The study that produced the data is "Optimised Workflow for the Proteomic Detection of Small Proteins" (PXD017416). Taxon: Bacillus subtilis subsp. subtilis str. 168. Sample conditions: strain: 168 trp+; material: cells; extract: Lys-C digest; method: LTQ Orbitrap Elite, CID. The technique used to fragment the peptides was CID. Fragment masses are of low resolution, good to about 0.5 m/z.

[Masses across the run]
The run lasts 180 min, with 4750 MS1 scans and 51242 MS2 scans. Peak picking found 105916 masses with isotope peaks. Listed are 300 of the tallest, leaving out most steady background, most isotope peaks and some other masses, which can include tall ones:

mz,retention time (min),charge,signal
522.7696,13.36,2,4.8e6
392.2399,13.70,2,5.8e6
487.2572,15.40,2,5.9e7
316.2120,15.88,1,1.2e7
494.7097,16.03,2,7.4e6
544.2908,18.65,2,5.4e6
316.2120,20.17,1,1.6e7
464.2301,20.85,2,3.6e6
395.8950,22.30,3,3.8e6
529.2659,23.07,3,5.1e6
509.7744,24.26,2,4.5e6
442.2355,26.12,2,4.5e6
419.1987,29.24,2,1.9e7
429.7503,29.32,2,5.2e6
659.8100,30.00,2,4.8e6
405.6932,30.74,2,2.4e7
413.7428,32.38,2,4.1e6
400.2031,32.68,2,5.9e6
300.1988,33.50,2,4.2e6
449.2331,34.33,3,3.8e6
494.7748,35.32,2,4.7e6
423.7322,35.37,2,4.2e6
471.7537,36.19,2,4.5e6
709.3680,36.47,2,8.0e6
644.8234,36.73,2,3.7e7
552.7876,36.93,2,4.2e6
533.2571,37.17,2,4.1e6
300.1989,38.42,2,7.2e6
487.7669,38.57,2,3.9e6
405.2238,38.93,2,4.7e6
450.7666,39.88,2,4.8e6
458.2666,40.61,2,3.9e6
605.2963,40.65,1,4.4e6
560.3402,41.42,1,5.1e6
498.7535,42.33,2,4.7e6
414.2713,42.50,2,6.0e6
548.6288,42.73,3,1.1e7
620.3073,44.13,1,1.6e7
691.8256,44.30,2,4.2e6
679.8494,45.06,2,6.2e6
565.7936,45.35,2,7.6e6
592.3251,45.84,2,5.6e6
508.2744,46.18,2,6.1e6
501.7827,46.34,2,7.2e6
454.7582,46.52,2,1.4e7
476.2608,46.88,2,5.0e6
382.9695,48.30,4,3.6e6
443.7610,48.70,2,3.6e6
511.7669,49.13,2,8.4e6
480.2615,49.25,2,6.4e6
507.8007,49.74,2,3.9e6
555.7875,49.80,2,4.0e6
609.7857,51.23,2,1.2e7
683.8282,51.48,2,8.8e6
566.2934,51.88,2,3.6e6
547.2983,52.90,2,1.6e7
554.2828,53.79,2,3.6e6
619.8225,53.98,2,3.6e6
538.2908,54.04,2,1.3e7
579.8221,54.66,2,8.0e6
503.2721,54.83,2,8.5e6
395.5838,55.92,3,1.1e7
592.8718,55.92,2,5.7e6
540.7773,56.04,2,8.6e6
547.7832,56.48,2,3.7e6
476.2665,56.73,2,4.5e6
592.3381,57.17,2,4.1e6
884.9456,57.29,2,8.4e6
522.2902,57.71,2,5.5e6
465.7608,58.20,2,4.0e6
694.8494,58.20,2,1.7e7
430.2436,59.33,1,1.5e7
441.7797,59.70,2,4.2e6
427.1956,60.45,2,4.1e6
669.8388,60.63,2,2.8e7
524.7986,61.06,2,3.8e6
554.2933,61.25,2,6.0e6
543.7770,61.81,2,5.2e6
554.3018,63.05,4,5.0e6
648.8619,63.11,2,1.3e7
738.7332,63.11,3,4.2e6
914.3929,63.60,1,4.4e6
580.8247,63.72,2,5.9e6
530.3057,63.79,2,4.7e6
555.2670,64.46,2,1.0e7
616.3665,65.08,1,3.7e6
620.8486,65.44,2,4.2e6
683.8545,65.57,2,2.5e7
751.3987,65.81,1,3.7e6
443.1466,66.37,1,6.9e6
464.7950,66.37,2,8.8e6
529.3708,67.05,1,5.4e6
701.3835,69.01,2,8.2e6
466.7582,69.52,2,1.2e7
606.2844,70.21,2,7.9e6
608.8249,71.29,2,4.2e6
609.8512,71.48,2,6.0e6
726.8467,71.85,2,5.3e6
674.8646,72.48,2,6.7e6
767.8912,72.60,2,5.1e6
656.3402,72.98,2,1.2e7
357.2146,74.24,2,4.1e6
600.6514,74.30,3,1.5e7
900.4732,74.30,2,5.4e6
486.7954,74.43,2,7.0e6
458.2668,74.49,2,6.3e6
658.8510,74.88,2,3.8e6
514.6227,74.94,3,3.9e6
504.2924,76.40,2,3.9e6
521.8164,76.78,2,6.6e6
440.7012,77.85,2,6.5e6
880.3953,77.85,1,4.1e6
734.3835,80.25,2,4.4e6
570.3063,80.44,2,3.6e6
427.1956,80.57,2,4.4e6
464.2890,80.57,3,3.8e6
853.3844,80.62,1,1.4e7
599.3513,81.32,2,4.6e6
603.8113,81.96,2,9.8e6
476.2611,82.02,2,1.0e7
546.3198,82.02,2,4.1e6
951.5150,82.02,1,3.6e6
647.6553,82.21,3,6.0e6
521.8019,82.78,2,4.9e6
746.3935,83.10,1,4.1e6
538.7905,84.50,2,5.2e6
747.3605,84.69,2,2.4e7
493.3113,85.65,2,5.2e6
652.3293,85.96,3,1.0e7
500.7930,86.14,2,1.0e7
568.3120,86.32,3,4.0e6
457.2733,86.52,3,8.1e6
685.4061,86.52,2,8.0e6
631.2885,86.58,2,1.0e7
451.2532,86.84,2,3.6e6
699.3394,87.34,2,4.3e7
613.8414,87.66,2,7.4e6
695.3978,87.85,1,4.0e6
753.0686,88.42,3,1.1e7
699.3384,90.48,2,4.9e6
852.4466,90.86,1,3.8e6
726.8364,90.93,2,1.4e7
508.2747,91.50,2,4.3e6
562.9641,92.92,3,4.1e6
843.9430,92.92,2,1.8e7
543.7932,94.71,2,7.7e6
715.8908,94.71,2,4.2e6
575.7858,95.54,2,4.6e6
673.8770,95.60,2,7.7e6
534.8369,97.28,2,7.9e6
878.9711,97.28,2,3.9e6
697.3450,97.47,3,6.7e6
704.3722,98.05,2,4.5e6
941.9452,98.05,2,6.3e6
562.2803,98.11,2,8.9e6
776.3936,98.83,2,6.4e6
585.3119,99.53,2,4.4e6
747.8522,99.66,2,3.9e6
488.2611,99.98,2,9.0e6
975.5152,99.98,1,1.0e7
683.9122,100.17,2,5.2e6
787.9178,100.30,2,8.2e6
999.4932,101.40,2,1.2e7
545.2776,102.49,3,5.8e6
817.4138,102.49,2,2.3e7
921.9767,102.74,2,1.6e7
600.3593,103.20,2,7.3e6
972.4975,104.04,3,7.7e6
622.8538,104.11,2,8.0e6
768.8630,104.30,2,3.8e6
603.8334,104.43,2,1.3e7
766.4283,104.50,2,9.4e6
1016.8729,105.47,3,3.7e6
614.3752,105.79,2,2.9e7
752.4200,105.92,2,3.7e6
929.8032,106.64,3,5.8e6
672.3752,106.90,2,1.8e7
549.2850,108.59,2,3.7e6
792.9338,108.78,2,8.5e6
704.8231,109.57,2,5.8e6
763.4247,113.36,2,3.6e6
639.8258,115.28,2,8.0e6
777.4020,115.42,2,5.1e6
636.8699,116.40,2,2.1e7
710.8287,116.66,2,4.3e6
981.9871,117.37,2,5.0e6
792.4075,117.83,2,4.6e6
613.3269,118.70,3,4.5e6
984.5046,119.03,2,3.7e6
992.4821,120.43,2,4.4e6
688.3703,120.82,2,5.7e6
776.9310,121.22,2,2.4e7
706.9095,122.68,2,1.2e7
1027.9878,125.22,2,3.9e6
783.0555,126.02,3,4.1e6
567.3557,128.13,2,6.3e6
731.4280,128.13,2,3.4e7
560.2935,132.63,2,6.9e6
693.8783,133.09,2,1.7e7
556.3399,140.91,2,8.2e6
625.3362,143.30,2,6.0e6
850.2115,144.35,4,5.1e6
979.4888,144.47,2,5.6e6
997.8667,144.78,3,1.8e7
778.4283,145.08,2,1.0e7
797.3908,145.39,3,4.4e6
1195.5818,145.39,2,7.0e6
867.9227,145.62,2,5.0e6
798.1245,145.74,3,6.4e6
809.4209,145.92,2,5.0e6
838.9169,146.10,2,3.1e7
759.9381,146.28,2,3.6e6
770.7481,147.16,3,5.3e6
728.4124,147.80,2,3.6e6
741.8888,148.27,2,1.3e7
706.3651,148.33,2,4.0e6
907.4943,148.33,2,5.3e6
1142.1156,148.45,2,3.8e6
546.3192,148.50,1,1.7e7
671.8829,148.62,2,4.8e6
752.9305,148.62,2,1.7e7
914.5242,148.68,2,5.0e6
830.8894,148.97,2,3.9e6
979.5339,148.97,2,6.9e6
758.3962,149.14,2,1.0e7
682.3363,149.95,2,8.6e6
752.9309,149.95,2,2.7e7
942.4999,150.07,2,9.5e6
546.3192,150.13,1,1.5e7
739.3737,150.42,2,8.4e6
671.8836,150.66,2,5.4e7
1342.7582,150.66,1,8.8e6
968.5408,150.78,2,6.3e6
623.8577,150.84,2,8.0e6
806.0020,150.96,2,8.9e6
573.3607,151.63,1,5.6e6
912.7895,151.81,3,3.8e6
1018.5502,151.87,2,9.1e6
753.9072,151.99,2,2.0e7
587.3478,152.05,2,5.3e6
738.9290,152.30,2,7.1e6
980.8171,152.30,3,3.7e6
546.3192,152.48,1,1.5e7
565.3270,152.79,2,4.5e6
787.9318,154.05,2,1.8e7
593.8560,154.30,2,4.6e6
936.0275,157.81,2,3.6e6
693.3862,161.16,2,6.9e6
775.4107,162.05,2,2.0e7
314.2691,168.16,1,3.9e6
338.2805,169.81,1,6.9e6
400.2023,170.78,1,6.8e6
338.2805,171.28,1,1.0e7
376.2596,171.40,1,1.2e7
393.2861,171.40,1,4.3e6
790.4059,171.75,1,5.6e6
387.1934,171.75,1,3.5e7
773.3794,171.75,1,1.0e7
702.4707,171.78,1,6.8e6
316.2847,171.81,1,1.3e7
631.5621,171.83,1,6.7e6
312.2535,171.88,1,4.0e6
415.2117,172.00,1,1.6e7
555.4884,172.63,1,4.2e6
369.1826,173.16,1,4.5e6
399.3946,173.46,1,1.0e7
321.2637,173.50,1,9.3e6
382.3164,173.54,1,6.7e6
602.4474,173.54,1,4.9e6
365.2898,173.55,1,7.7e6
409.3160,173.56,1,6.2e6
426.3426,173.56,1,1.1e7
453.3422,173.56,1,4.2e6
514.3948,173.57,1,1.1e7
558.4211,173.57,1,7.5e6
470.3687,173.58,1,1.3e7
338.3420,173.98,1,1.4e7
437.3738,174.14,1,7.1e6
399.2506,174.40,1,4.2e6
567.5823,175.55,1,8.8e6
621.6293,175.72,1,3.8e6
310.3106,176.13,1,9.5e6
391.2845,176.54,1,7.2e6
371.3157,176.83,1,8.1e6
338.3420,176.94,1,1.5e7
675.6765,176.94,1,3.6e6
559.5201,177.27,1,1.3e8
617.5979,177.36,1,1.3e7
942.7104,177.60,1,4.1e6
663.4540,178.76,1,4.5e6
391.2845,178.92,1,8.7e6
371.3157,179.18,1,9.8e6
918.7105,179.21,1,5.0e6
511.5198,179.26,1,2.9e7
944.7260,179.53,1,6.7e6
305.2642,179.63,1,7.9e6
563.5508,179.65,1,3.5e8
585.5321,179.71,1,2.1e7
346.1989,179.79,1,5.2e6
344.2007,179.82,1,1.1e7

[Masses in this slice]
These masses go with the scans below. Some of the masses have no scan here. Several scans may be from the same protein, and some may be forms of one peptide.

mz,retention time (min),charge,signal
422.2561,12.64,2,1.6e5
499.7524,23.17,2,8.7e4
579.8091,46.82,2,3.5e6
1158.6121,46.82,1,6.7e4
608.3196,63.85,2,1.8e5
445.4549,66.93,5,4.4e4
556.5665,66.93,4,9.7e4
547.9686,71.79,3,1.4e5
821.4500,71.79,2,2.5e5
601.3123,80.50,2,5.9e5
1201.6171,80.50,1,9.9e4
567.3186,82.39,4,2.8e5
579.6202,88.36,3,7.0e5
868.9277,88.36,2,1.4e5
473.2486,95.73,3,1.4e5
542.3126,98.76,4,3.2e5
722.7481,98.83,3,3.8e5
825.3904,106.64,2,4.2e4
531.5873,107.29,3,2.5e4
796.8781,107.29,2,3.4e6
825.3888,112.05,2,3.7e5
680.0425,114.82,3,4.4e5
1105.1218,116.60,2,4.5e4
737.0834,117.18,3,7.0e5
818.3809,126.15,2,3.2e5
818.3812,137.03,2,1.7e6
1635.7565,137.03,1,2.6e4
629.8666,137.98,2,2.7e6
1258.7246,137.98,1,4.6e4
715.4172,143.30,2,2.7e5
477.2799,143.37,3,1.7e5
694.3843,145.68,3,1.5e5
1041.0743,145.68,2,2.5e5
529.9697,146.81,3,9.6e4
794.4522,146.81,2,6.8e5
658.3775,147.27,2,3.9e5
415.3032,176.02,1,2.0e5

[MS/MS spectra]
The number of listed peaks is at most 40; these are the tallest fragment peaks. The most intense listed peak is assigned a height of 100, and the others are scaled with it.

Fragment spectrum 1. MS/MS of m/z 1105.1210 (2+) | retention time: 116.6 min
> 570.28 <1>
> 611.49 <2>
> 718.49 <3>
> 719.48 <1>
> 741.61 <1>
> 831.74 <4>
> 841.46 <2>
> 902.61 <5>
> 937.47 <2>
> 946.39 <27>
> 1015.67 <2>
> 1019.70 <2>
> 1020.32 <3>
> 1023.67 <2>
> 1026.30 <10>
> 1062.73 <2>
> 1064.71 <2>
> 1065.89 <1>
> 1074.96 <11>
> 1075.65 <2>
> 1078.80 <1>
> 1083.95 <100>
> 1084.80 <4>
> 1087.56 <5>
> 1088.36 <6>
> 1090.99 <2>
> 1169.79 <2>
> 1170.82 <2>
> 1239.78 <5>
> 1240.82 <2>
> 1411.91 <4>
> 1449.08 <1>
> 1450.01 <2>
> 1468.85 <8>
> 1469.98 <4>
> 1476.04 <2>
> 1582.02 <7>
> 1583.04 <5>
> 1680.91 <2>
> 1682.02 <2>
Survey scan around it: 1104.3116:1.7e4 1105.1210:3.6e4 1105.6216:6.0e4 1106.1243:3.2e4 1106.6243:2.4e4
Assignments:
718.49  y_8
831.74  y_9
902.61  y_10
1015.67  y_11
1239.78  y_13
1411.91  y_15
1468.85  y_16
1582.02  y_17
1680.91  y_18
611.49  b_5-17
946.39  y_20(2+) or b_19(2+)
719.48  y_8 isotope
1240.82  y_13 isotope
1469.98  y_16 isotope
1583.04  y_17 isotope
1682.02  y_18 isotope
Peptide: [+43.0058]-KFPLVLGGDHSIAIGTLAGTAK (low); K[+43.0058]FPLVLGGDHSIAIGTLAGTAK (very low)
These differ only in where the modification sits.

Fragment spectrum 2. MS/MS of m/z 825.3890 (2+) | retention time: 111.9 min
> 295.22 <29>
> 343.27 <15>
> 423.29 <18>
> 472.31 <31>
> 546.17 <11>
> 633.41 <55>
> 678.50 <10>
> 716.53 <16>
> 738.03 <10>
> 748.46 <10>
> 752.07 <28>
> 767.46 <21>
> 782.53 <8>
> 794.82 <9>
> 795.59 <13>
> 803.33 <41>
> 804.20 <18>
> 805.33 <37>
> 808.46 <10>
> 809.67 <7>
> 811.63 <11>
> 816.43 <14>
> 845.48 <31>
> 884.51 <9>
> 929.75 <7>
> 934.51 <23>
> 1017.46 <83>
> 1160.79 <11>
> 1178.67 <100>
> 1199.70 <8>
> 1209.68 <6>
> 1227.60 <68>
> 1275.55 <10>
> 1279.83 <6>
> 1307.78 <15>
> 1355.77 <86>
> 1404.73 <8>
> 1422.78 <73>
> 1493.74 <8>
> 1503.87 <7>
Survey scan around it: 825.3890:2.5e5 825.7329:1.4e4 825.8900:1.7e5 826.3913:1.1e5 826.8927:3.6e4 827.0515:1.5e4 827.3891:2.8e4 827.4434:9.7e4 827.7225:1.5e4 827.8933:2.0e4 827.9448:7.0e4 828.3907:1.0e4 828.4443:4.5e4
Assignments:
295.22  y_2
423.29  y_3
633.41  y_5
748.46  y_6
805.33  y_7
934.51  y_8
1178.67  y_10
1307.78  y_11
1422.78  y_12
1493.74  y_13
343.27  b_3
472.31  b_4
716.53  b_6
845.48  b_7
1017.46  b_9
1227.60  b_11
1355.77  b_12
678.50  b_12(2+)
752.07  b_13(2+)
1404.73  y_12-18
884.51  b_8-18
1209.68  b_11-18
1199.70  a_11
816.43  precursor-18(2+)
Peptide: [+57.0215]-VADEPFEGDPLKFE (fairly high)

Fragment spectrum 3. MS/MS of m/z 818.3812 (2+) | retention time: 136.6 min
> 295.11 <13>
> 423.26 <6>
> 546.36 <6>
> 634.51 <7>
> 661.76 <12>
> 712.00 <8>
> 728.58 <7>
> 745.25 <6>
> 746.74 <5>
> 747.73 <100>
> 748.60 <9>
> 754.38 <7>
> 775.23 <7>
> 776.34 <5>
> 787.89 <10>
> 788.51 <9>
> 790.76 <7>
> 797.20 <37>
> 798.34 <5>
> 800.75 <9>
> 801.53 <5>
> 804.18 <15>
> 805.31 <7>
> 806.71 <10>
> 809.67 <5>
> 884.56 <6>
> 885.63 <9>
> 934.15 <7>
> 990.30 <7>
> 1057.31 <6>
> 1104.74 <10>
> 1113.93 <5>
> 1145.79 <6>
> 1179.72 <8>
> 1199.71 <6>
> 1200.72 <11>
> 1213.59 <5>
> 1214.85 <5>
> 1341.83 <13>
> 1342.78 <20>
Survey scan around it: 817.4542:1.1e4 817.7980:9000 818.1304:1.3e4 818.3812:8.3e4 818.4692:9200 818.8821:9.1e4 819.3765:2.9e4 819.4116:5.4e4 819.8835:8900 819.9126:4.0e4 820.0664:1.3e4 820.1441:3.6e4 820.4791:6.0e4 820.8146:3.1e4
Against scan 2, the neutral mass is about 14.02 Da lighter. The peaks in common include scan 2's y_2 and y_3. Shifted by that mass: scan 2's b_11 to 1213.59, b_12 to 1341.83.
Assignments:
295.11  y_2
423.26  y_3
712.00  y_12(2+)
747.73  y_13(2+)
1213.59  b_11
1341.83  b_12
788.51  y_7-17
Peptide: [+43.0058]-VADEPFEGDPLKFE (fairly high)

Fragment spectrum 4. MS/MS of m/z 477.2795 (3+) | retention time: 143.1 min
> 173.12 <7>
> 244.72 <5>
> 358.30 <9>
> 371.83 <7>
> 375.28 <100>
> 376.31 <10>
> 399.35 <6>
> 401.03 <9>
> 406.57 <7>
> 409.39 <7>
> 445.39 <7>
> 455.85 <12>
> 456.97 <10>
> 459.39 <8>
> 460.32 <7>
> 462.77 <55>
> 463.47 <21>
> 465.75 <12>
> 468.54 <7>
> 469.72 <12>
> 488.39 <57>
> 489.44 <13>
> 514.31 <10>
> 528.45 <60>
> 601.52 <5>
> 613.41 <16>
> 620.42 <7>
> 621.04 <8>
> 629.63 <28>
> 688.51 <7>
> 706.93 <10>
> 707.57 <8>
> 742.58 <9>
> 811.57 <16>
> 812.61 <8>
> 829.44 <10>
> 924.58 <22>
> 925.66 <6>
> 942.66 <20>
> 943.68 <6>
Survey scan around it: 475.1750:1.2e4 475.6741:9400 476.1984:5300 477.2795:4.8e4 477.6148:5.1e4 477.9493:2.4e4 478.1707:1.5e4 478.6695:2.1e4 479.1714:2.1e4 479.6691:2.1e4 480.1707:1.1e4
Assignments:
375.28  y_3
488.39  y_4
244.72  y_4(2+)
601.52  y_5
688.51  y_6
409.39  y_7(2+)
629.63  y_11(2+)
173.12  b_2
514.31  b_5
613.41  b_6
742.58  b_7
371.83  b_7(2+)
829.44  b_8
942.66  b_9
528.45  b_10(2+)
358.30  y_3-17
620.42  y_11-18(2+)
924.58  b_9-18
462.77  b_9-18(2+)
376.31  y_3 isotope
489.44  y_4 isotope
925.66  b_9-18 isotope
943.68  b_9 isotope
Peptide: TAVELVESLLGK[+43.0058]K (fairly high)

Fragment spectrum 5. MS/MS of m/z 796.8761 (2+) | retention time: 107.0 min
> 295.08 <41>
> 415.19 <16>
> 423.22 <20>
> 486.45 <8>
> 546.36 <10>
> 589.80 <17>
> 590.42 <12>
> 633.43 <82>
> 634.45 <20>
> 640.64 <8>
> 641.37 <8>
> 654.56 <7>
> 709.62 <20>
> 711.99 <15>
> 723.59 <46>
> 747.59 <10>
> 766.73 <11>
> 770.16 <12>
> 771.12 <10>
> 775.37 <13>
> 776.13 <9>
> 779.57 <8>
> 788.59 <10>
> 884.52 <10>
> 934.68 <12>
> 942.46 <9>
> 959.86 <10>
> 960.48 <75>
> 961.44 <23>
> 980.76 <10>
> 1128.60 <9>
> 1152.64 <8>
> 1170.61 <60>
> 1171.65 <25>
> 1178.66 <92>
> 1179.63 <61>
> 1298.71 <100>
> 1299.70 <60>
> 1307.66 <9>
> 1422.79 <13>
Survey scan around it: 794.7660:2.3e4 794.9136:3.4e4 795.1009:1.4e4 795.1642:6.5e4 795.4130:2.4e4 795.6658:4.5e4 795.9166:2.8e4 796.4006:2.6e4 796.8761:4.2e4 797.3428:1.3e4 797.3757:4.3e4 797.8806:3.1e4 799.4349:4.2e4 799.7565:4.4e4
Relative to scan 2, this peptide measures about 57.03 Da lighter. Shared peaks include that scan's y_2, y_3, y_5, y_8, y_10, y_11 and y_12. Moved by the same mass, divided by the ion's charge: that scan's b_4 to 415.19, b_9 to 960.48, b_11 to 1170.61, b_12 to 1298.71, b_13(2+) to 723.59.
Assignments:
295.08  y_2
423.22  y_3
633.43  y_5
934.68  y_8
1178.66  y_10
589.80  y_10(2+)
1307.66  y_11
654.56  y_11(2+)
1422.79  y_12
711.99  y_12(2+)
747.59  y_13(2+)
415.19  b_4
960.48  b_9
1170.61  b_11
1298.71  b_12
723.59  b_13(2+)
641.37  b_6-18
942.46  b_9-18
1152.64  b_11-18
634.45  y_5 isotope
961.44  b_9 isotope
1171.65  b_11 isotope
1179.63  y_10 isotope
1299.70  b_12 isotope
Peptide: VADEPFEGDPLKFE (high)

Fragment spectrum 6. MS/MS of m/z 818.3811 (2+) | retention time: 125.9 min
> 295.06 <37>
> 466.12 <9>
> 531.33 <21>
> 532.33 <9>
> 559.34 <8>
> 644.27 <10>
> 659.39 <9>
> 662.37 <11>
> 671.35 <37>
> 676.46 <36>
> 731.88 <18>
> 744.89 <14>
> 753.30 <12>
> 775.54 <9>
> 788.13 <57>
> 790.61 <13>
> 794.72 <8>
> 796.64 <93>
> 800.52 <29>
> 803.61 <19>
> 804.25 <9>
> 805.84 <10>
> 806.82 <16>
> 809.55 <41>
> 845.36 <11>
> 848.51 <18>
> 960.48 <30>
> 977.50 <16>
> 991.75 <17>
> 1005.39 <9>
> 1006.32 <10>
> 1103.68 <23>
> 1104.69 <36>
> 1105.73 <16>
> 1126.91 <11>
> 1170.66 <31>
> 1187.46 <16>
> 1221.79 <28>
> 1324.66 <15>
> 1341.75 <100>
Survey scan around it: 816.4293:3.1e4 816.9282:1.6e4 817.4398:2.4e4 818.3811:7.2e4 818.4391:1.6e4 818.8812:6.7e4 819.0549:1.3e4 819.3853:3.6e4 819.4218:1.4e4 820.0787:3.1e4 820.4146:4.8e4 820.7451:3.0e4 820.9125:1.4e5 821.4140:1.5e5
Relative to scan 2, this peptide measures about 14.02 Da lighter. The peaks in common include that scan's y_2. Shifted by that mass, divided by the ion's charge: that scan's b_12 to 1341.75, b_12(2+) to 671.35, b_13(2+) to 744.89.
Assignments:
295.06  y_2
676.46  y_5
848.51  y_7
977.50  y_8
1221.79  y_10
659.39  b_6
845.36  b_8
960.48  b_9
1170.66  b_11
1341.75  b_12
671.35  b_12(2+)
744.89  b_13(2+)
1324.66  b_12-17
809.55  precursor-18(2+)
Peptide: VADEPFEGDPLK[+43.0058]FE (fairly high)

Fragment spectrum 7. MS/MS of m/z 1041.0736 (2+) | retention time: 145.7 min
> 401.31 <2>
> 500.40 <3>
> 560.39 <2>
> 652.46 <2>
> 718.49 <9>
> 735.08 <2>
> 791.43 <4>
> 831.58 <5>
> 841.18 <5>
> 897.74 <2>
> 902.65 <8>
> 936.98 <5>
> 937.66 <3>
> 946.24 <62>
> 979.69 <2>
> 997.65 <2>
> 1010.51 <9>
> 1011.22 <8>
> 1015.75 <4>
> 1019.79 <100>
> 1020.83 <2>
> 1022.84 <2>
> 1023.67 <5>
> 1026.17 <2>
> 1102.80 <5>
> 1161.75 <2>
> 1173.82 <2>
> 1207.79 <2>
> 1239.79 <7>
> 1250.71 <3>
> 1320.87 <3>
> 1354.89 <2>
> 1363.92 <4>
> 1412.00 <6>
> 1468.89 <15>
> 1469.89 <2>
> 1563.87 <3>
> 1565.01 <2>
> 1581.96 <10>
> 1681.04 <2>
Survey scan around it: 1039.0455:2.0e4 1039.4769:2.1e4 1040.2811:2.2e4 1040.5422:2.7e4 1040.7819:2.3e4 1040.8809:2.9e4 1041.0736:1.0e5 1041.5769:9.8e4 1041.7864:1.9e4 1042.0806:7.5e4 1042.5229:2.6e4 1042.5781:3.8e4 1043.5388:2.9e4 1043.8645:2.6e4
Assignments:
560.39  y_6
718.49  y_8
831.58  y_9
902.65  y_10
1015.75  y_11
1102.80  y_12
1239.79  y_13
1412.00  y_15
1468.89  y_16
1581.96  y_17
791.43  y_17(2+)
1681.04  y_18
841.18  y_18(2+)
946.24  y_20(2+)
401.31  b_3
500.40  b_4
979.69  b_9
1250.71  b_12
1363.92  b_13
997.65  y_11-18
1563.87  y_17-18
652.46  b_6-18
1161.75  b_11-18
1469.89  y_16 isotope
Peptide: [+43.0058]-FPLVLGGDHSIAIGTLAGTAK (fairly high)

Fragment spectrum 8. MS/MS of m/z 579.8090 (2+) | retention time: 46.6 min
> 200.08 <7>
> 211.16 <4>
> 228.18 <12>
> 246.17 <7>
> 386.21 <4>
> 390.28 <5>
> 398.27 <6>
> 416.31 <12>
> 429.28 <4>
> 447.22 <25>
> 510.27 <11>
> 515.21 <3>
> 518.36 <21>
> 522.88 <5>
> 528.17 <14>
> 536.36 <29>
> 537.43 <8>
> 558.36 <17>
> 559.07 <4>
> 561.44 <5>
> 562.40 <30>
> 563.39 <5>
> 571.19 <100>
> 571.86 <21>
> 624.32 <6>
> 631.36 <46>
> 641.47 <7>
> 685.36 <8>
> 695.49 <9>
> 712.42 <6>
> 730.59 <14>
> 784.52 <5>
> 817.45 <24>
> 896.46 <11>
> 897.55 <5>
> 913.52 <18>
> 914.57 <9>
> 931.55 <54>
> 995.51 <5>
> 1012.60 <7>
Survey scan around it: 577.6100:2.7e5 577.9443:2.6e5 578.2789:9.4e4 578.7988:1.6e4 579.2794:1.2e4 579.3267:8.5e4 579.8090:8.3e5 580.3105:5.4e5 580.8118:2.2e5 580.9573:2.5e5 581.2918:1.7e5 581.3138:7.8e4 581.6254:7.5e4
Assignments:
390.28  y_3
447.22  y_4
518.36  y_5
631.36  y_6
730.59  y_7
817.45  y_8
931.55  y_9
522.88  y_10(2+)
228.18  b_2
641.47  b_6
1012.60  b_10
913.52  y_9-18
211.16  b_2-17
510.27  b_5-18
624.32  b_6-17
695.49  b_7-17
995.51  b_10-17
200.08  a_2
571.19  precursor-18(2+)
914.57  y_9-18 isotope
Peptide: NLNSVLAGNEK (high)

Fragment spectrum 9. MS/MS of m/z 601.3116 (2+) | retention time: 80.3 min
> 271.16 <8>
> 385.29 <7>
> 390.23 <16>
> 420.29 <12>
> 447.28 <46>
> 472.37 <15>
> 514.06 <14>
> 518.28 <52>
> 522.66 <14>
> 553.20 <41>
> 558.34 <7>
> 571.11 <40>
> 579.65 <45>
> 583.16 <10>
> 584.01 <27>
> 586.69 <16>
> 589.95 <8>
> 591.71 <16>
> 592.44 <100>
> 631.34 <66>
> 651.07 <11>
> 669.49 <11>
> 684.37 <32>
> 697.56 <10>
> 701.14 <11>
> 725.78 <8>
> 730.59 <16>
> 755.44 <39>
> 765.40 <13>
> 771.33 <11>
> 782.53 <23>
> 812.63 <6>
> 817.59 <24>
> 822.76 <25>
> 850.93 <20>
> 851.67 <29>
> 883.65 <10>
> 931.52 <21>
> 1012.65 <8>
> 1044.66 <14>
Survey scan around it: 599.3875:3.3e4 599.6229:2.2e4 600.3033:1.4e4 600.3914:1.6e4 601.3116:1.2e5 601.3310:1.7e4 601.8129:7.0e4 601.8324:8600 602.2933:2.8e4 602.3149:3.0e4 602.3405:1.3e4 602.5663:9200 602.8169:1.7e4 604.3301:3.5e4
Compared with scan 8, this peptide measures about 43.01 Da heavier. Recurring here: scan 8's y_3, y_4, y_5, y_6, y_8 and y_9. Shifted by that mass: scan 8's b_2 to 271.16, b_6 to 684.37.
Assignments:
390.23  y_3
447.28  y_4
518.28  y_5
631.34  y_6
817.59  y_8
931.52  y_9
1044.66  y_10
271.16  b_2
385.29  b_3
472.37  b_4
684.37  b_6
755.44  b_7
812.63  b_8
592.44  precursor-18(2+)
Peptide: [+43.0058]-NLNSVLAGNEK (fairly high)

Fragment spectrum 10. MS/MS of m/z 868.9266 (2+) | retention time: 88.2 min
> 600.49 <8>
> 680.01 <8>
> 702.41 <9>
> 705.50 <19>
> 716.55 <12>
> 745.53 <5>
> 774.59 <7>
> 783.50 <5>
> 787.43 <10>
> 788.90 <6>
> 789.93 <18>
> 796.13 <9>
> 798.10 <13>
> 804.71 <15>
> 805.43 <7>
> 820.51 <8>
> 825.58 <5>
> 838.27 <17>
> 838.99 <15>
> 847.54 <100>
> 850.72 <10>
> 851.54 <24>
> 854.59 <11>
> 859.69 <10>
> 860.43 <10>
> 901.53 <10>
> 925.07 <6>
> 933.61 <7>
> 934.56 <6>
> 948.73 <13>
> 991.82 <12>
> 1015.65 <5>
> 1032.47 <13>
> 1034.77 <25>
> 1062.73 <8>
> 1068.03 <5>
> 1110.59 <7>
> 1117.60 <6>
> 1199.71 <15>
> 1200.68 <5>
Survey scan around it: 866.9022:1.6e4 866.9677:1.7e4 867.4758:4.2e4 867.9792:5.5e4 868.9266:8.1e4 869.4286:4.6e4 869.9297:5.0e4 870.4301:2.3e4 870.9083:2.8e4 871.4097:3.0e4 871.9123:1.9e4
Assignments:
705.50  y_6
820.51  y_7
933.61  y_8
1062.73  y_9
1199.71  y_10
600.49  y_10(2+)
716.55  y_12(2+)
798.10  y_13(2+)
1032.47  b_8
680.01  b_11(2+)
796.13  b_13(2+)
1200.68  y_10 isotope
Peptide: [+43.0058]-VYTMHEIDRLGMTK (fairly high)

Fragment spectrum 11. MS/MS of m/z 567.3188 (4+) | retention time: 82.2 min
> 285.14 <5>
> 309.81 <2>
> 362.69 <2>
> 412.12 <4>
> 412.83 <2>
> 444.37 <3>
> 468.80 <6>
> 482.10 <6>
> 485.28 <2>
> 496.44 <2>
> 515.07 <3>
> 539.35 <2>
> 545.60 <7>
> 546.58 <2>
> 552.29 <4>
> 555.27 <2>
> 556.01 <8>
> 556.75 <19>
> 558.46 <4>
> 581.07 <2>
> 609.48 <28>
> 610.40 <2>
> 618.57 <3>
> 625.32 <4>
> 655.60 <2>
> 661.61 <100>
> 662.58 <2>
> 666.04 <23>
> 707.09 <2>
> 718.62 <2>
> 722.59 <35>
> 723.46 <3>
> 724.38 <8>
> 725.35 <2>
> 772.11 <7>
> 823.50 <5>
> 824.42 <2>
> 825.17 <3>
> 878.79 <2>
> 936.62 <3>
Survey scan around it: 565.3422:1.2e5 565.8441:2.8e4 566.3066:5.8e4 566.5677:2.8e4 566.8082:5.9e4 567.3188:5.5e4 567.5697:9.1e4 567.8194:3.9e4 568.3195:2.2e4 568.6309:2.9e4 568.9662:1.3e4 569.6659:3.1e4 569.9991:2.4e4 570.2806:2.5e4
Assignments:
609.48  y_11(2+)
666.04  y_12(2+)
722.59  y_13(2+)
772.11  y_14(2+)
661.61  y_18(3+)
625.32  b_5
724.38  b_6
823.50  b_7
936.62  b_8
825.17  b_15(2+)
725.35  b_6 isotope
824.42  b_7 isotope
Peptide: [+43.0058]-IKPENVVIIGARSLDEGERK (medium); IK[+43.0058]PENVVIIGARSLDEGERK (very low)
These differ only in where the modification sits.

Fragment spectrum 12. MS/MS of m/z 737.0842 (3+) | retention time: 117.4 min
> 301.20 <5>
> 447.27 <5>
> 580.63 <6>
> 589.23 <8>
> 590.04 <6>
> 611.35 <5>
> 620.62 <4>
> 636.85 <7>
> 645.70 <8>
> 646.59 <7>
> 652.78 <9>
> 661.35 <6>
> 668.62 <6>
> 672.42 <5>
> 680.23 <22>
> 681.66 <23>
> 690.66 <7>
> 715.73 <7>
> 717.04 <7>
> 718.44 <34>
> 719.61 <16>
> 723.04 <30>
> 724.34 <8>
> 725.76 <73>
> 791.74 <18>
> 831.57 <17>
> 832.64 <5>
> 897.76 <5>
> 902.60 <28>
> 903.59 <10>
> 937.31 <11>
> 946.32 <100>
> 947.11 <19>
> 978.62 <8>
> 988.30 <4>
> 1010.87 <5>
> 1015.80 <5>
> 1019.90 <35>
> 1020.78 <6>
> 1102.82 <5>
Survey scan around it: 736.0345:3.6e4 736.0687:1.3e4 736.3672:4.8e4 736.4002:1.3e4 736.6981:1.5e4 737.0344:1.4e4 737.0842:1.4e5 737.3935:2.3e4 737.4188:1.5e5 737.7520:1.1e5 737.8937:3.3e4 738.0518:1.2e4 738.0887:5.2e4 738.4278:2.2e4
Relative to scan 7, the neutral mass is about 128.10 Da heavier. The peaks in common include that scan's y_8, y_9, y_10, y_11, y_12 and y_17(2+).
Assignments:
447.27  y_5
661.35  y_7
718.44  y_8
831.57  y_9
902.60  y_10
1015.80  y_11
1102.82  y_12
620.62  y_13(2+)
791.74  y_17(2+)
897.76  y_19(2+)
1019.90  y_21(2+)
680.23  y_21(3+)
589.23  b_11-18(2+) or b_11-17(2+)
937.31  b_19-18(2+) or y_20-18(2+)
946.32  y_20(2+) or b_19(2+)
719.61  y_8 isotope
832.64  y_9 isotope
903.59  y_10 isotope
Peptide: [+43.0058]-KFPLVLGGDHSIAIGTLAGTAK (medium); K[+43.0058]FPLVLGGDHSIAIGTLAGTAK (very low)
These differ only in where the modification sits.

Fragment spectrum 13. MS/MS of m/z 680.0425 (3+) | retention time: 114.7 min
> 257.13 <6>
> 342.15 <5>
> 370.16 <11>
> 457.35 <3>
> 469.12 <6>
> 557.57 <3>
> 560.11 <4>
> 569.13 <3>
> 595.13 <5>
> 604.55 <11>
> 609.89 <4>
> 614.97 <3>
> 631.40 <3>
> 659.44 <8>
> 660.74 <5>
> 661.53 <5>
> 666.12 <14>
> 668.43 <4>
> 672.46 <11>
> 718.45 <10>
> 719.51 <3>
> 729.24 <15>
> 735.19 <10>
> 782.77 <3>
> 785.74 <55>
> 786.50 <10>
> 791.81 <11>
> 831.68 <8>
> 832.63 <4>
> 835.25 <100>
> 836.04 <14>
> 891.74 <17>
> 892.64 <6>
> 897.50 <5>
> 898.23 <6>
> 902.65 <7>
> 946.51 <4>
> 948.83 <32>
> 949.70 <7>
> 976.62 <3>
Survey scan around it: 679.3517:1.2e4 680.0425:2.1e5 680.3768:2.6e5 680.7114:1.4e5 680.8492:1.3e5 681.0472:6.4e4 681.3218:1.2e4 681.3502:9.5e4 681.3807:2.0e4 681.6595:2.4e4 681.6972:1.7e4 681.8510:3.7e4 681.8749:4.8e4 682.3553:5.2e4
Compared with scan 7, the neutral mass is about 43.03 Da lighter. The peaks in common include that scan's y_8, y_9, y_10 and y_17(2+). Shifted by that mass: that scan's b_4 to 457.35.
Assignments:
718.45  y_8
831.68  y_9
902.65  y_10
735.19  y_16(2+)
791.81  y_17(2+)
457.35  b_4
569.13  b_11(2+)
604.55  b_12(2+)
719.51  y_8 isotope
832.63  y_9 isotope
Peptide: FPLVLGGDHSIAIGTLAGTAK (fairly high)

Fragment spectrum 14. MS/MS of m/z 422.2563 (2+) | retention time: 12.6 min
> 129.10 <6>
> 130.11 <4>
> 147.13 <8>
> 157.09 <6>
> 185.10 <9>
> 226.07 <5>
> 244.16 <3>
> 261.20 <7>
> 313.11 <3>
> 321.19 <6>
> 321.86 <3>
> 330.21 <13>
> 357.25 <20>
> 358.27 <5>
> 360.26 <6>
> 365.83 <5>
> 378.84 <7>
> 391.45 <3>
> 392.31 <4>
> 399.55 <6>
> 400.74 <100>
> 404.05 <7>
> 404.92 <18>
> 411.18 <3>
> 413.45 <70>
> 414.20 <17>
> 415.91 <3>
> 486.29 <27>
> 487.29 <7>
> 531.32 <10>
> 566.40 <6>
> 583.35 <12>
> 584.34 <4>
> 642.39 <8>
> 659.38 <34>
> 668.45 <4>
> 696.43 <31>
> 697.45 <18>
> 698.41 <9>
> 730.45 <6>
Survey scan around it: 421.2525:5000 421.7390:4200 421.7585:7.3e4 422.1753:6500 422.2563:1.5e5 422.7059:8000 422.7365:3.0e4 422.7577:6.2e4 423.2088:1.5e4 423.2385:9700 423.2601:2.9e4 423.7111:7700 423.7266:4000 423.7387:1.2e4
Assignments:
147.13  y_1
261.20  y_2
360.26  y_3
531.32  y_4
659.38  y_5
330.21  y_5(2+)
730.45  y_6
365.83  y_6(2+)
185.10  b_2
313.11  b_3
583.35  b_5
697.45  b_6
129.10  y_1-18
244.16  y_2-17
642.39  y_5-17
566.40  b_5-17
157.09  a_2
413.45  precursor-18(2+)
414.20  precursor-17(2+)
584.34  b_5 isotope
698.41  b_6 isotope
Peptide: LAQK[+43.0058]VNK (fairly high)

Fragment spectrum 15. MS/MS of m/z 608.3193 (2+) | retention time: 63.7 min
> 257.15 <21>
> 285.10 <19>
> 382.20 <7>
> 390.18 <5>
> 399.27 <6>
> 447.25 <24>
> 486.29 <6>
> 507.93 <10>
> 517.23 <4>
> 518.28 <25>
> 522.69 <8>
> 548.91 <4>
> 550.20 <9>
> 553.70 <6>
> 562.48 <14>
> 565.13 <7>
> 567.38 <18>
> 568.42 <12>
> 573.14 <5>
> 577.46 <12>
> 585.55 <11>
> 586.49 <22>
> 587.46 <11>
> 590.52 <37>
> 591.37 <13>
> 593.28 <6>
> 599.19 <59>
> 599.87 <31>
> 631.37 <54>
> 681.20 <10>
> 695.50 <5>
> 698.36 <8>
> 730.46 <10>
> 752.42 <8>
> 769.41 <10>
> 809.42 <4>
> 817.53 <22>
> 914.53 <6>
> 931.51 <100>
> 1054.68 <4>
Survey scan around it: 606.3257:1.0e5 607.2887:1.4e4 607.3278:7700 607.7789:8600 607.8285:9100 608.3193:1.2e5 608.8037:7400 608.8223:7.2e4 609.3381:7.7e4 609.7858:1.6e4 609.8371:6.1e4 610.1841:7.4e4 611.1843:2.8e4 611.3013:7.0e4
Relative to scan 8, the neutral mass is about 57.02 Da heavier. Shared peaks include scan 8's y_3, y_4, y_5, y_6, y_7, y_8 and y_9. Shifted by that mass: scan 8's b_2 to 285.10, b_6 to 698.36.
Assignments:
390.18  y_3
447.25  y_4
518.28  y_5
631.37  y_6
730.46  y_7
817.53  y_8
931.51  y_9
285.10  b_2
399.27  b_3
486.29  b_4
698.36  b_6
769.41  b_7
914.53  y_9-17
382.20  b_3-17
567.38  b_5-18
752.42  b_7-17
809.42  b_8-17
257.15  a_2
599.19  precursor-18(2+)
Peptide: [+57.0215]-NLNSVLAGNEK (low)

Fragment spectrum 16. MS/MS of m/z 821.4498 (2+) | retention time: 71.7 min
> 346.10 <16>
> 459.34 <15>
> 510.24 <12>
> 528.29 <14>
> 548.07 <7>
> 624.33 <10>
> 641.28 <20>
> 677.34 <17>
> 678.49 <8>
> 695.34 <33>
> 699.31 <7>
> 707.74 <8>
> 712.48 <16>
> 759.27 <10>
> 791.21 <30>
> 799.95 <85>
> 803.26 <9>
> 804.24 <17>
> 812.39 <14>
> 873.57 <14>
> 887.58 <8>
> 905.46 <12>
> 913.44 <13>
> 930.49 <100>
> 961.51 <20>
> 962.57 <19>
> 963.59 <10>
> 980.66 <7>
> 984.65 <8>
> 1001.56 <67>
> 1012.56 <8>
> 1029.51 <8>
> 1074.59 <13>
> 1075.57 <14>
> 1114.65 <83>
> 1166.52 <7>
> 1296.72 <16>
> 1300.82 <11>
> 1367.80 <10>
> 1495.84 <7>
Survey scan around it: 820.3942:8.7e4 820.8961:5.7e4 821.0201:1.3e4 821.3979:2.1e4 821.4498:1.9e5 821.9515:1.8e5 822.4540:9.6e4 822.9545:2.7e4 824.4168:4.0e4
Relative to scan 8, this peptide measures about 483.28 Da heavier. Shared peaks include scan 8's b_6 and b_10. Moved by the same mass: that scan's y_3 to 873.57 (y_7 here), y_4 to 930.49 (y_8 here), y_5 to 1001.56 (y_9 here), y_6 to 1114.65 (y_10 here), y_8 to 1300.82 (y_12 here).
Assignments:
346.10  y_3
459.34  y_4
873.57  y_7
930.49  y_8
1001.56  y_9
1114.65  y_10
1300.82  y_12
707.74  y_13(2+)
528.29  b_5
641.28  b_6
712.48  b_7
1012.56  b_10
1296.72  b_12
1367.80  b_13
1495.84  b_14
913.44  y_8-17
510.24  b_5-18
624.33  b_6-17
695.34  b_7-17
1166.52  b_11-17
812.39  precursor-18(2+)
Peptide: NLNSVLAGNEK[+43.0058]LAQK (fairly high)

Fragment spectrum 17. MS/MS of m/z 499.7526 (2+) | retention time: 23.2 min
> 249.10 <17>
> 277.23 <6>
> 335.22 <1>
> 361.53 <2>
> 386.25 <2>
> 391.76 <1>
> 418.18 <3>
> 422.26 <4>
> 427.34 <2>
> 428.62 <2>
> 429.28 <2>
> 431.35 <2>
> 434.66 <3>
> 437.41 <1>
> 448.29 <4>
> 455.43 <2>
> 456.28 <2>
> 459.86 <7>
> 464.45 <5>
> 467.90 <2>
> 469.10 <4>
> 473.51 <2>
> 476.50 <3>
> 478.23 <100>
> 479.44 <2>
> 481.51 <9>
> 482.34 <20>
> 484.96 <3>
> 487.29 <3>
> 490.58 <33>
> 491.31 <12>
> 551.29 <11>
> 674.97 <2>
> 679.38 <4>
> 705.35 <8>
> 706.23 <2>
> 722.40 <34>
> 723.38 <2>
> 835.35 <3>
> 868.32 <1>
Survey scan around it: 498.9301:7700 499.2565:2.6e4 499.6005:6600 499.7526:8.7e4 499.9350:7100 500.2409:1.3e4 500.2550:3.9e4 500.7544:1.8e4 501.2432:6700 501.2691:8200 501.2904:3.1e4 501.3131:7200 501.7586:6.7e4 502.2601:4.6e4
Assignments:
335.22  y_3
422.26  y_4
551.29  y_5
722.40  y_6
277.23  b_2
448.29  b_3
705.35  y_6-17
249.10  a_2
490.58  precursor-18(2+)
706.23  y_6-17 isotope
723.38  y_6 isotope
Peptide: YIK[+43.0058]ESGMK (fairly high)

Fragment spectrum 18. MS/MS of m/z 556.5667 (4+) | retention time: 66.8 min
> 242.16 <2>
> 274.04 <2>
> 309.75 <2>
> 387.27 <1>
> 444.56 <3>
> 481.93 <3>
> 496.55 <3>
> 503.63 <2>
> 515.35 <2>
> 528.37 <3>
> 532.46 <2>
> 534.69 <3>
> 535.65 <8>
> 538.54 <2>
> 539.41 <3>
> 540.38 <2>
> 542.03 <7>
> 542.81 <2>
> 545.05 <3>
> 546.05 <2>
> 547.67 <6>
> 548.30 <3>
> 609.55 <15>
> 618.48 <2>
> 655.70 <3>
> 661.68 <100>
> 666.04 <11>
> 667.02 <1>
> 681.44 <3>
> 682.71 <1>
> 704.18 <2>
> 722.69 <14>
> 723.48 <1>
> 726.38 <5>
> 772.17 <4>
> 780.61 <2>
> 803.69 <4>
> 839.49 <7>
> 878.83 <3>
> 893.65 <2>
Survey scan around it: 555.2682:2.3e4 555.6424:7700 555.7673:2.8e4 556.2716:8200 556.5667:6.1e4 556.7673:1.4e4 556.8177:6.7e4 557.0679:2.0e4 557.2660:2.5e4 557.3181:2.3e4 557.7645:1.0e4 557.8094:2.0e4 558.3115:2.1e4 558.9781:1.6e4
Assignments:
609.55  y_11(2+)
666.04  y_12(2+)
722.69  y_13(2+)
772.17  y_14(2+)
878.83  y_16(2+)
661.68  y_18(3+)
681.44  b_6
780.61  b_7
803.69  b_15(2+)
Peptide: IKPENVVIIGARSLDEGERK (high)

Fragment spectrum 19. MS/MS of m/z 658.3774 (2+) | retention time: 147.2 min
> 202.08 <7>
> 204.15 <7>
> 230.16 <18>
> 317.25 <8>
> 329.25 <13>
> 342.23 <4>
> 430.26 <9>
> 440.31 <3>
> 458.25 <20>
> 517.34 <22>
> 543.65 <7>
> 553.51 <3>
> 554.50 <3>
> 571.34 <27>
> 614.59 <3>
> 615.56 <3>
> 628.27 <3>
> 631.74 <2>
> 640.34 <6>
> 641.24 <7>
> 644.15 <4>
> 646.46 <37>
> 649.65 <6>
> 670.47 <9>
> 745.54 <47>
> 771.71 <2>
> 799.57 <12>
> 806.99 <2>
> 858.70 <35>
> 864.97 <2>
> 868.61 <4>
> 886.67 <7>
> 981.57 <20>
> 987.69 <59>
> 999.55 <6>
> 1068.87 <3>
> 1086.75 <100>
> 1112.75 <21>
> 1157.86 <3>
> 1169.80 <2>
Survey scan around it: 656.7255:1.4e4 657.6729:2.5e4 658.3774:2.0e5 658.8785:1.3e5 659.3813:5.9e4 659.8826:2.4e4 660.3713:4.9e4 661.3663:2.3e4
Assignments:
204.15  y_2
317.25  y_3
517.34  y_5
646.46  y_6
745.54  y_7
858.70  y_8
987.69  y_9
1086.75  y_10
1157.86  y_11
230.16  b_2
329.25  b_3
458.25  b_4
571.34  b_5
670.47  b_6
799.57  b_7
886.67  b_8
999.55  b_9
1112.75  b_10
1169.80  b_11
440.31  b_4-18
553.51  b_5-18
868.61  b_8-18
981.57  b_9-18
202.08  a_2
430.26  a_4 or y_4
649.65  precursor-18(2+)
Peptide: [+57.0215]-TAVELVESLLGK (low)

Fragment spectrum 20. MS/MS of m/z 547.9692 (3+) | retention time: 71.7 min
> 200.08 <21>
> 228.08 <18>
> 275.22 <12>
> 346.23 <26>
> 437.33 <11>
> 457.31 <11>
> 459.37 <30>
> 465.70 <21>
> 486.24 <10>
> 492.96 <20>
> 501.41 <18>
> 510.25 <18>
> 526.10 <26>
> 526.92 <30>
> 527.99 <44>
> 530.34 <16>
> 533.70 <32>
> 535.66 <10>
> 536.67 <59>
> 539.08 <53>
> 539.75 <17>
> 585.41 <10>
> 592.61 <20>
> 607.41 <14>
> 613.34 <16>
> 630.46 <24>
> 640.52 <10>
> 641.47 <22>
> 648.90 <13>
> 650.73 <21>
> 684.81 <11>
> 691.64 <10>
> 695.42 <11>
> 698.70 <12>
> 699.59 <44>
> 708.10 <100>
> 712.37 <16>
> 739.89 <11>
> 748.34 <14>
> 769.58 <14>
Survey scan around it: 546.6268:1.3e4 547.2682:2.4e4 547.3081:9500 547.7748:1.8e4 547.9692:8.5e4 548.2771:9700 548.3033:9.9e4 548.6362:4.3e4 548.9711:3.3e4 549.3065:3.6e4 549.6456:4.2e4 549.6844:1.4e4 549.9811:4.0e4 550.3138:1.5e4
Same neutral mass as scan 16, at another charge and at about the same time. Shared peaks include scan 16's b_6, b_7, y_3, y_4 and y_13(2+).
Assignments:
275.22  y_2
346.23  y_3
459.37  y_4
630.46  y_5
437.33  y_7(2+)
465.70  y_8(2+)
501.41  y_9(2+)
607.41  y_11(2+)
708.10  y_13(2+)
228.08  b_2
641.47  b_6
712.37  b_7
769.58  b_8
592.61  b_11(2+)
648.90  b_12(2+)
748.34  b_14(2+)
200.08  a_2
510.25  b_5-18 or y_14(3+)
613.34  y_5-17 or a_6
Peptide: NLNSVLAGNEK[+43.0058]LAQK (fairly high)

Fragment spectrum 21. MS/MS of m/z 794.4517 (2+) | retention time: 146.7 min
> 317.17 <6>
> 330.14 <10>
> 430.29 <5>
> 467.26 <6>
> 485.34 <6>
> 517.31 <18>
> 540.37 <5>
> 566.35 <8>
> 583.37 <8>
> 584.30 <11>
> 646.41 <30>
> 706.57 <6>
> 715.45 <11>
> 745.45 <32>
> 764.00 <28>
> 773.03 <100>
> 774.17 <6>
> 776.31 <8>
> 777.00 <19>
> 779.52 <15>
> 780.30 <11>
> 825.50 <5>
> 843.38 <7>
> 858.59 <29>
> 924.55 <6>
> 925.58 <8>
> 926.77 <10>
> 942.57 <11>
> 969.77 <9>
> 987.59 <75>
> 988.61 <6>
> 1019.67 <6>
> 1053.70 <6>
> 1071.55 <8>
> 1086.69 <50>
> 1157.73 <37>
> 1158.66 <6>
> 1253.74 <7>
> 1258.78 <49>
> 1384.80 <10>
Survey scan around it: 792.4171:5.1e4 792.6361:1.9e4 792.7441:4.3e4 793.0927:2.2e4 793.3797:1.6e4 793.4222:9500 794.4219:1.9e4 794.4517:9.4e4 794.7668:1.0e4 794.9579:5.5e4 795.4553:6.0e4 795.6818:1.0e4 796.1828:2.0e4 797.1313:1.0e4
Assignments:
317.17  y_3
430.29  y_4
517.31  y_5
646.41  y_6
745.45  y_7
858.59  y_8
987.59  y_9
1086.69  y_10
1157.73  y_11
1258.78  y_12
715.45  y_13(2+)
330.14  b_3
843.38  b_8
942.57  b_9
1071.55  b_10
1158.66  b_11
1384.80  b_13
706.57  y_13-18(2+)
583.37  b_6-18
584.30  b_6-17
825.50  b_8-18
924.55  b_9-18
925.58  b_9-17
1053.70  b_10-18
1253.74  b_12-18
988.61  y_9 isotope
Peptide: TGK[+43.0058]TAVELVESLLGK (fairly high)

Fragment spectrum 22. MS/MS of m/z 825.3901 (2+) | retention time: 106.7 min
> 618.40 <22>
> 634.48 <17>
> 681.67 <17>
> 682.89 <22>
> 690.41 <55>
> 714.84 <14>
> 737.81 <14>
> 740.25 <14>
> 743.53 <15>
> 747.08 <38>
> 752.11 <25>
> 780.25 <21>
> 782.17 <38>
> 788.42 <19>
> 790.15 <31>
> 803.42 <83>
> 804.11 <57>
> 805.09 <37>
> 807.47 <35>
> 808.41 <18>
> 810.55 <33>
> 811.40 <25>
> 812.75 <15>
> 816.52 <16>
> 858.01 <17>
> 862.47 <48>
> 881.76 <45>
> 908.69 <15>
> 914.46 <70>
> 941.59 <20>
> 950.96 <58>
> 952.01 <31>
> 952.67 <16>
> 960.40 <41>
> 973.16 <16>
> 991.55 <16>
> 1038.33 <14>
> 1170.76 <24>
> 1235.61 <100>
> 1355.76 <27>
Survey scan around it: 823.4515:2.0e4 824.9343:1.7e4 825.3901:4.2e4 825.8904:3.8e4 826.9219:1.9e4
Compared with scan 5, the neutral mass is about 57.03 Da heavier. The peaks in common include scan 5's b_9. Shifted by that mass, divided by the ion's charge: scan 5's b_12 to 1355.76, b_13(2+) to 752.11, y_5 to 690.41, y_8 to 991.55, y_10 to 1235.61.
Assignments:
690.41  y_5
862.47  y_7
991.55  y_8
1235.61  y_10
618.40  y_10(2+)
682.89  y_11(2+)
788.42  b_7
960.40  b_9
1355.76  b_12
752.11  b_13(2+)
816.52  precursor-18(2+)
Peptide: VADEPFEGDPLK[+57.0215]FE (low); VADEPFEGDPLKFE[+57.0215] (very low)
These differ only in where the modification sits.

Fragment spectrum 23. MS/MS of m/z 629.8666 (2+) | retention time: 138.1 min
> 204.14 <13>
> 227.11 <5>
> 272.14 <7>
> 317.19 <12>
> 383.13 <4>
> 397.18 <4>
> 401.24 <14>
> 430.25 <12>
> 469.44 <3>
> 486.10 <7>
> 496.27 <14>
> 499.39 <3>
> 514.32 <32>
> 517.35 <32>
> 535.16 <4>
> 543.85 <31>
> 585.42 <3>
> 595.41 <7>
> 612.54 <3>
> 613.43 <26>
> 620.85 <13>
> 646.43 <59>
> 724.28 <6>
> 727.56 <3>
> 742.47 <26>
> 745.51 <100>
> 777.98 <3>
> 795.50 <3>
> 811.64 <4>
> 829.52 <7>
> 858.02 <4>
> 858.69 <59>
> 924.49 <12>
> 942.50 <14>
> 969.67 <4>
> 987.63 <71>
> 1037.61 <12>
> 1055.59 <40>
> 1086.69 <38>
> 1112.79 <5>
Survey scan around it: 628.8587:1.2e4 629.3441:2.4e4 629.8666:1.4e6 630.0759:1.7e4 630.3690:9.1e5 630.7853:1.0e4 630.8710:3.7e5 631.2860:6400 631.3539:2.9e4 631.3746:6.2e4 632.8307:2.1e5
Compared with scan 4, the neutral mass is about 171.10 Da lighter. The peaks in common include that scan's b_5, b_6, b_7, b_8 and b_9. Shifted by that mass, divided by the ion's charge: that scan's y_3 to 204.14 (y_2 here), y_4 to 317.19 (y_3 here), y_5 to 430.25 (y_4 here), y_6 to 517.35 (y_5 here), y_11(2+) to 543.85 (y_10(2+) here).
Assignments:
204.14  y_2
317.19  y_3
430.25  y_4
517.35  y_5
646.43  y_6
745.51  y_7
858.69  y_8
987.63  y_9
1086.69  y_10
543.85  y_10(2+)
272.14  b_3
401.24  b_4
514.32  b_5
613.43  b_6
742.47  b_7
829.52  b_8
942.50  b_9
1055.59  b_10
1112.79  b_11
499.39  y_5-18
727.56  y_7-18
969.67  y_9-18
383.13  b_4-18
496.27  b_5-18
595.41  b_6-18
724.28  b_7-18
924.49  b_9-18
1037.61  b_10-18
585.42  a_6
620.85  precursor-18(2+)
Peptide: TAVELVESLLGK (high)

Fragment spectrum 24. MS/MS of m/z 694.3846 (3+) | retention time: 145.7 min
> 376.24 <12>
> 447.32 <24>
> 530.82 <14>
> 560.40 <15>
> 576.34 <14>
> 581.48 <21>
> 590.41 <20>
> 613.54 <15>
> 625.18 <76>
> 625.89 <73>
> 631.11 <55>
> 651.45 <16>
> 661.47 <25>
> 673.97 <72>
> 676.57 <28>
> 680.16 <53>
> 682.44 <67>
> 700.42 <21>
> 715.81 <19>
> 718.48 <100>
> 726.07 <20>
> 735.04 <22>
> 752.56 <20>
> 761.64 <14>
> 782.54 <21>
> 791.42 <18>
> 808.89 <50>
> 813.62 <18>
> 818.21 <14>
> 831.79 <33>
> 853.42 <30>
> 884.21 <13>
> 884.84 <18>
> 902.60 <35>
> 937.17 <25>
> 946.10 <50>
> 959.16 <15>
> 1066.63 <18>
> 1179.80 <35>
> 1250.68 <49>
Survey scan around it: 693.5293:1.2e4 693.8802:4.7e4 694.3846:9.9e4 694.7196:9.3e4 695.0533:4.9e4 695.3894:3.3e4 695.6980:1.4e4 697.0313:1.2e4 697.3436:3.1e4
The same neutral mass as scan 7, at another charge and at about the same time. Recurring here: scan 7's b_12, y_6, y_8, y_10, y_17(2+) and y_20(2+).
Assignments:
376.24  y_4
447.32  y_5
560.40  y_6
661.47  y_7
718.48  y_8
902.60  y_10
735.04  y_16(2+)
791.42  y_17(2+)
946.10  y_20(2+)
631.11  y_20(3+)
613.54  b_5
1066.63  b_10
1179.80  b_11
590.41  b_11(2+)
1250.68  b_12
625.89  b_12(2+)
682.44  b_13(2+)
761.64  b_15(2+)
818.21  b_16(2+)
853.42  b_17(2+)
700.42  y_8-18
813.62  y_9-18
726.07  y_16-18(2+)
782.54  y_17-18(2+)
937.17  y_20-18(2+)
581.48  b_11-18(2+)
752.56  b_15-18(2+)
959.16  b_20-18(2+)
Peptide: [+43.0058]-FPLVLGGDHSIAIGTLAGTAK (fairly high)

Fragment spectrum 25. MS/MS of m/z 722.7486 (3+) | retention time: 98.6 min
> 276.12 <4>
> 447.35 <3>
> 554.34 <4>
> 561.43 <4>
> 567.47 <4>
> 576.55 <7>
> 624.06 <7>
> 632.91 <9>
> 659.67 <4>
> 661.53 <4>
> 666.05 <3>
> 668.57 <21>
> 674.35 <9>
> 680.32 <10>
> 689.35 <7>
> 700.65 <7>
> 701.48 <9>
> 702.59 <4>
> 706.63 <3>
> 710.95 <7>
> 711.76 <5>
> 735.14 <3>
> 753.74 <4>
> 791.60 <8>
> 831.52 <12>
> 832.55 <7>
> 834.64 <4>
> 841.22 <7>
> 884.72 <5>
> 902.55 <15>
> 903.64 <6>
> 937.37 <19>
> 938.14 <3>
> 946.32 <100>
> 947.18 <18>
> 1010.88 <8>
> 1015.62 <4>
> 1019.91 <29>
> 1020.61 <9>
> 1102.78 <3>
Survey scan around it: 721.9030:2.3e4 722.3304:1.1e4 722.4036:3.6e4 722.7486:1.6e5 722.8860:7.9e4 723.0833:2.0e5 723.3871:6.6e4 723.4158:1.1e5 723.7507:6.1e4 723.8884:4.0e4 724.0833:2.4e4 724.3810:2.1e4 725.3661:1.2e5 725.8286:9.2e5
Relative to scan 13, the neutral mass is about 128.12 Da heavier. The peaks in common include that scan's y_9, y_10, y_16(2+) and y_17(2+). Shifted by that mass, divided by the ion's charge: scan 13's b_11(2+) to 632.91 (b_12(2+) here), b_12(2+) to 668.57 (b_13(2+) here).
Assignments:
447.35  y_5
661.53  y_7
831.52  y_9
902.55  y_10
1015.62  y_11
1102.78  y_12
706.63  y_15(2+)
735.14  y_16(2+)
791.60  y_17(2+)
841.22  y_18(2+)
946.32  y_20(2+)
1019.91  y_21(2+)
276.12  b_2
576.55  b_11(2+)
632.91  b_12(2+)
668.57  b_13(2+)
753.74  b_15(2+)
701.48  y_8-17
674.35  b_21(3+) or y_21-18(3+)
680.32  y_21(3+) or b_6-18
937.37  y_20-18(2+) or y_20-17(2+)
702.59  y_8-17 isotope
832.55  y_9 isotope
903.64  y_10 isotope
Peptide: KFPLVLGGDHSIAIGTLAGTAK (high)

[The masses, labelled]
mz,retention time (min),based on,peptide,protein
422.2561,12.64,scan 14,LAQK[+43.0058]VNK,rocF
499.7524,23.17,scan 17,YIK[+43.0058]ESGMK,rocF
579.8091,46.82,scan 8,NLNSVLAGNEK,rocF
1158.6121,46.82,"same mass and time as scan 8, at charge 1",NLNSVLAGNEK,rocF
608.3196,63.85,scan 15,[+57.0215]-NLNSVLAGNEK (uncertain),"rocF, if the peptide is right"
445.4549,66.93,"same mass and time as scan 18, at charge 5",IKPENVVIIGARSLDEGERK,rocF
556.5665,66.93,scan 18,IKPENVVIIGARSLDEGERK,rocF
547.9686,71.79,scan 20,NLNSVLAGNEK[+43.0058]LAQK,rocF
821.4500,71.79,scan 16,NLNSVLAGNEK[+43.0058]LAQK,rocF
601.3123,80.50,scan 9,[+43.0058]-NLNSVLAGNEK,rocF
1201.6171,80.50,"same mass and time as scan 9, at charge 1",[+43.0058]-NLNSVLAGNEK,rocF
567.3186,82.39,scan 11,[+43.0058]-IKPENVVIIGARSLDEGERK (site uncertain),rocF
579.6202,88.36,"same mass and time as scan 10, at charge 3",[+43.0058]-VYTMHEIDRLGMTK,rocF
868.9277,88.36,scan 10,[+43.0058]-VYTMHEIDRLGMTK,rocF
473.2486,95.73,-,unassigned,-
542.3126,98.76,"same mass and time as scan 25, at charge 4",KFPLVLGGDHSIAIGTLAGTAK,rocF
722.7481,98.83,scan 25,KFPLVLGGDHSIAIGTLAGTAK,rocF
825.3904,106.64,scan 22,VADEPFEGDPLK[+57.0215]FE (uncertain),"fer, if the peptide is right"
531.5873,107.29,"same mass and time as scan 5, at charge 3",VADEPFEGDPLKFE,fer
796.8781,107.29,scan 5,VADEPFEGDPLKFE,fer
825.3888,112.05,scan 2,[+57.0215]-VADEPFEGDPLKFE,fer
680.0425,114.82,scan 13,FPLVLGGDHSIAIGTLAGTAK,rocF
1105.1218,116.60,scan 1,[+43.0058]-KFPLVLGGDHSIAIGTLAGTAK (site uncertain),rocF
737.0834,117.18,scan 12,[+43.0058]-KFPLVLGGDHSIAIGTLAGTAK (site uncertain),rocF
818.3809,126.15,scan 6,VADEPFEGDPLK[+43.0058]FE,fer
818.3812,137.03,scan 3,[+43.0058]-VADEPFEGDPLKFE,fer
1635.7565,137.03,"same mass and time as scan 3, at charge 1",[+43.0058]-VADEPFEGDPLKFE,fer
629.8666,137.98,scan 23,TAVELVESLLGK,rocF
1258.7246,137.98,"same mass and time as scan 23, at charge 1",TAVELVESLLGK,rocF
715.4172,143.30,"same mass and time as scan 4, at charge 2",TAVELVESLLGK[+43.0058]K,rocF
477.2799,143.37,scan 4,TAVELVESLLGK[+43.0058]K,rocF
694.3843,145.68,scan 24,[+43.0058]-FPLVLGGDHSIAIGTLAGTAK,rocF
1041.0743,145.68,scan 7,[+43.0058]-FPLVLGGDHSIAIGTLAGTAK,rocF
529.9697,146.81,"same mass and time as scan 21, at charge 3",TGK[+43.0058]TAVELVESLLGK,rocF
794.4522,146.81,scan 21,TGK[+43.0058]TAVELVESLLGK,rocF
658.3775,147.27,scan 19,[+57.0215]-TAVELVESLLGK (uncertain),"rocF, if the peptide is right"
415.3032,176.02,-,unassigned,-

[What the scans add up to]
- Scans 1, 4, 7, 8, 9, 10, 11, 12, 13, 14, 16, 17, 18, 20, 21, 23, 24 and 25: 11 peptides of Arginase (rocF, P39138). These scans cover residues 65-82, 88-109, 162-203 and 279-294 of its 296 residues. Scans 15 and 19 may belong here too.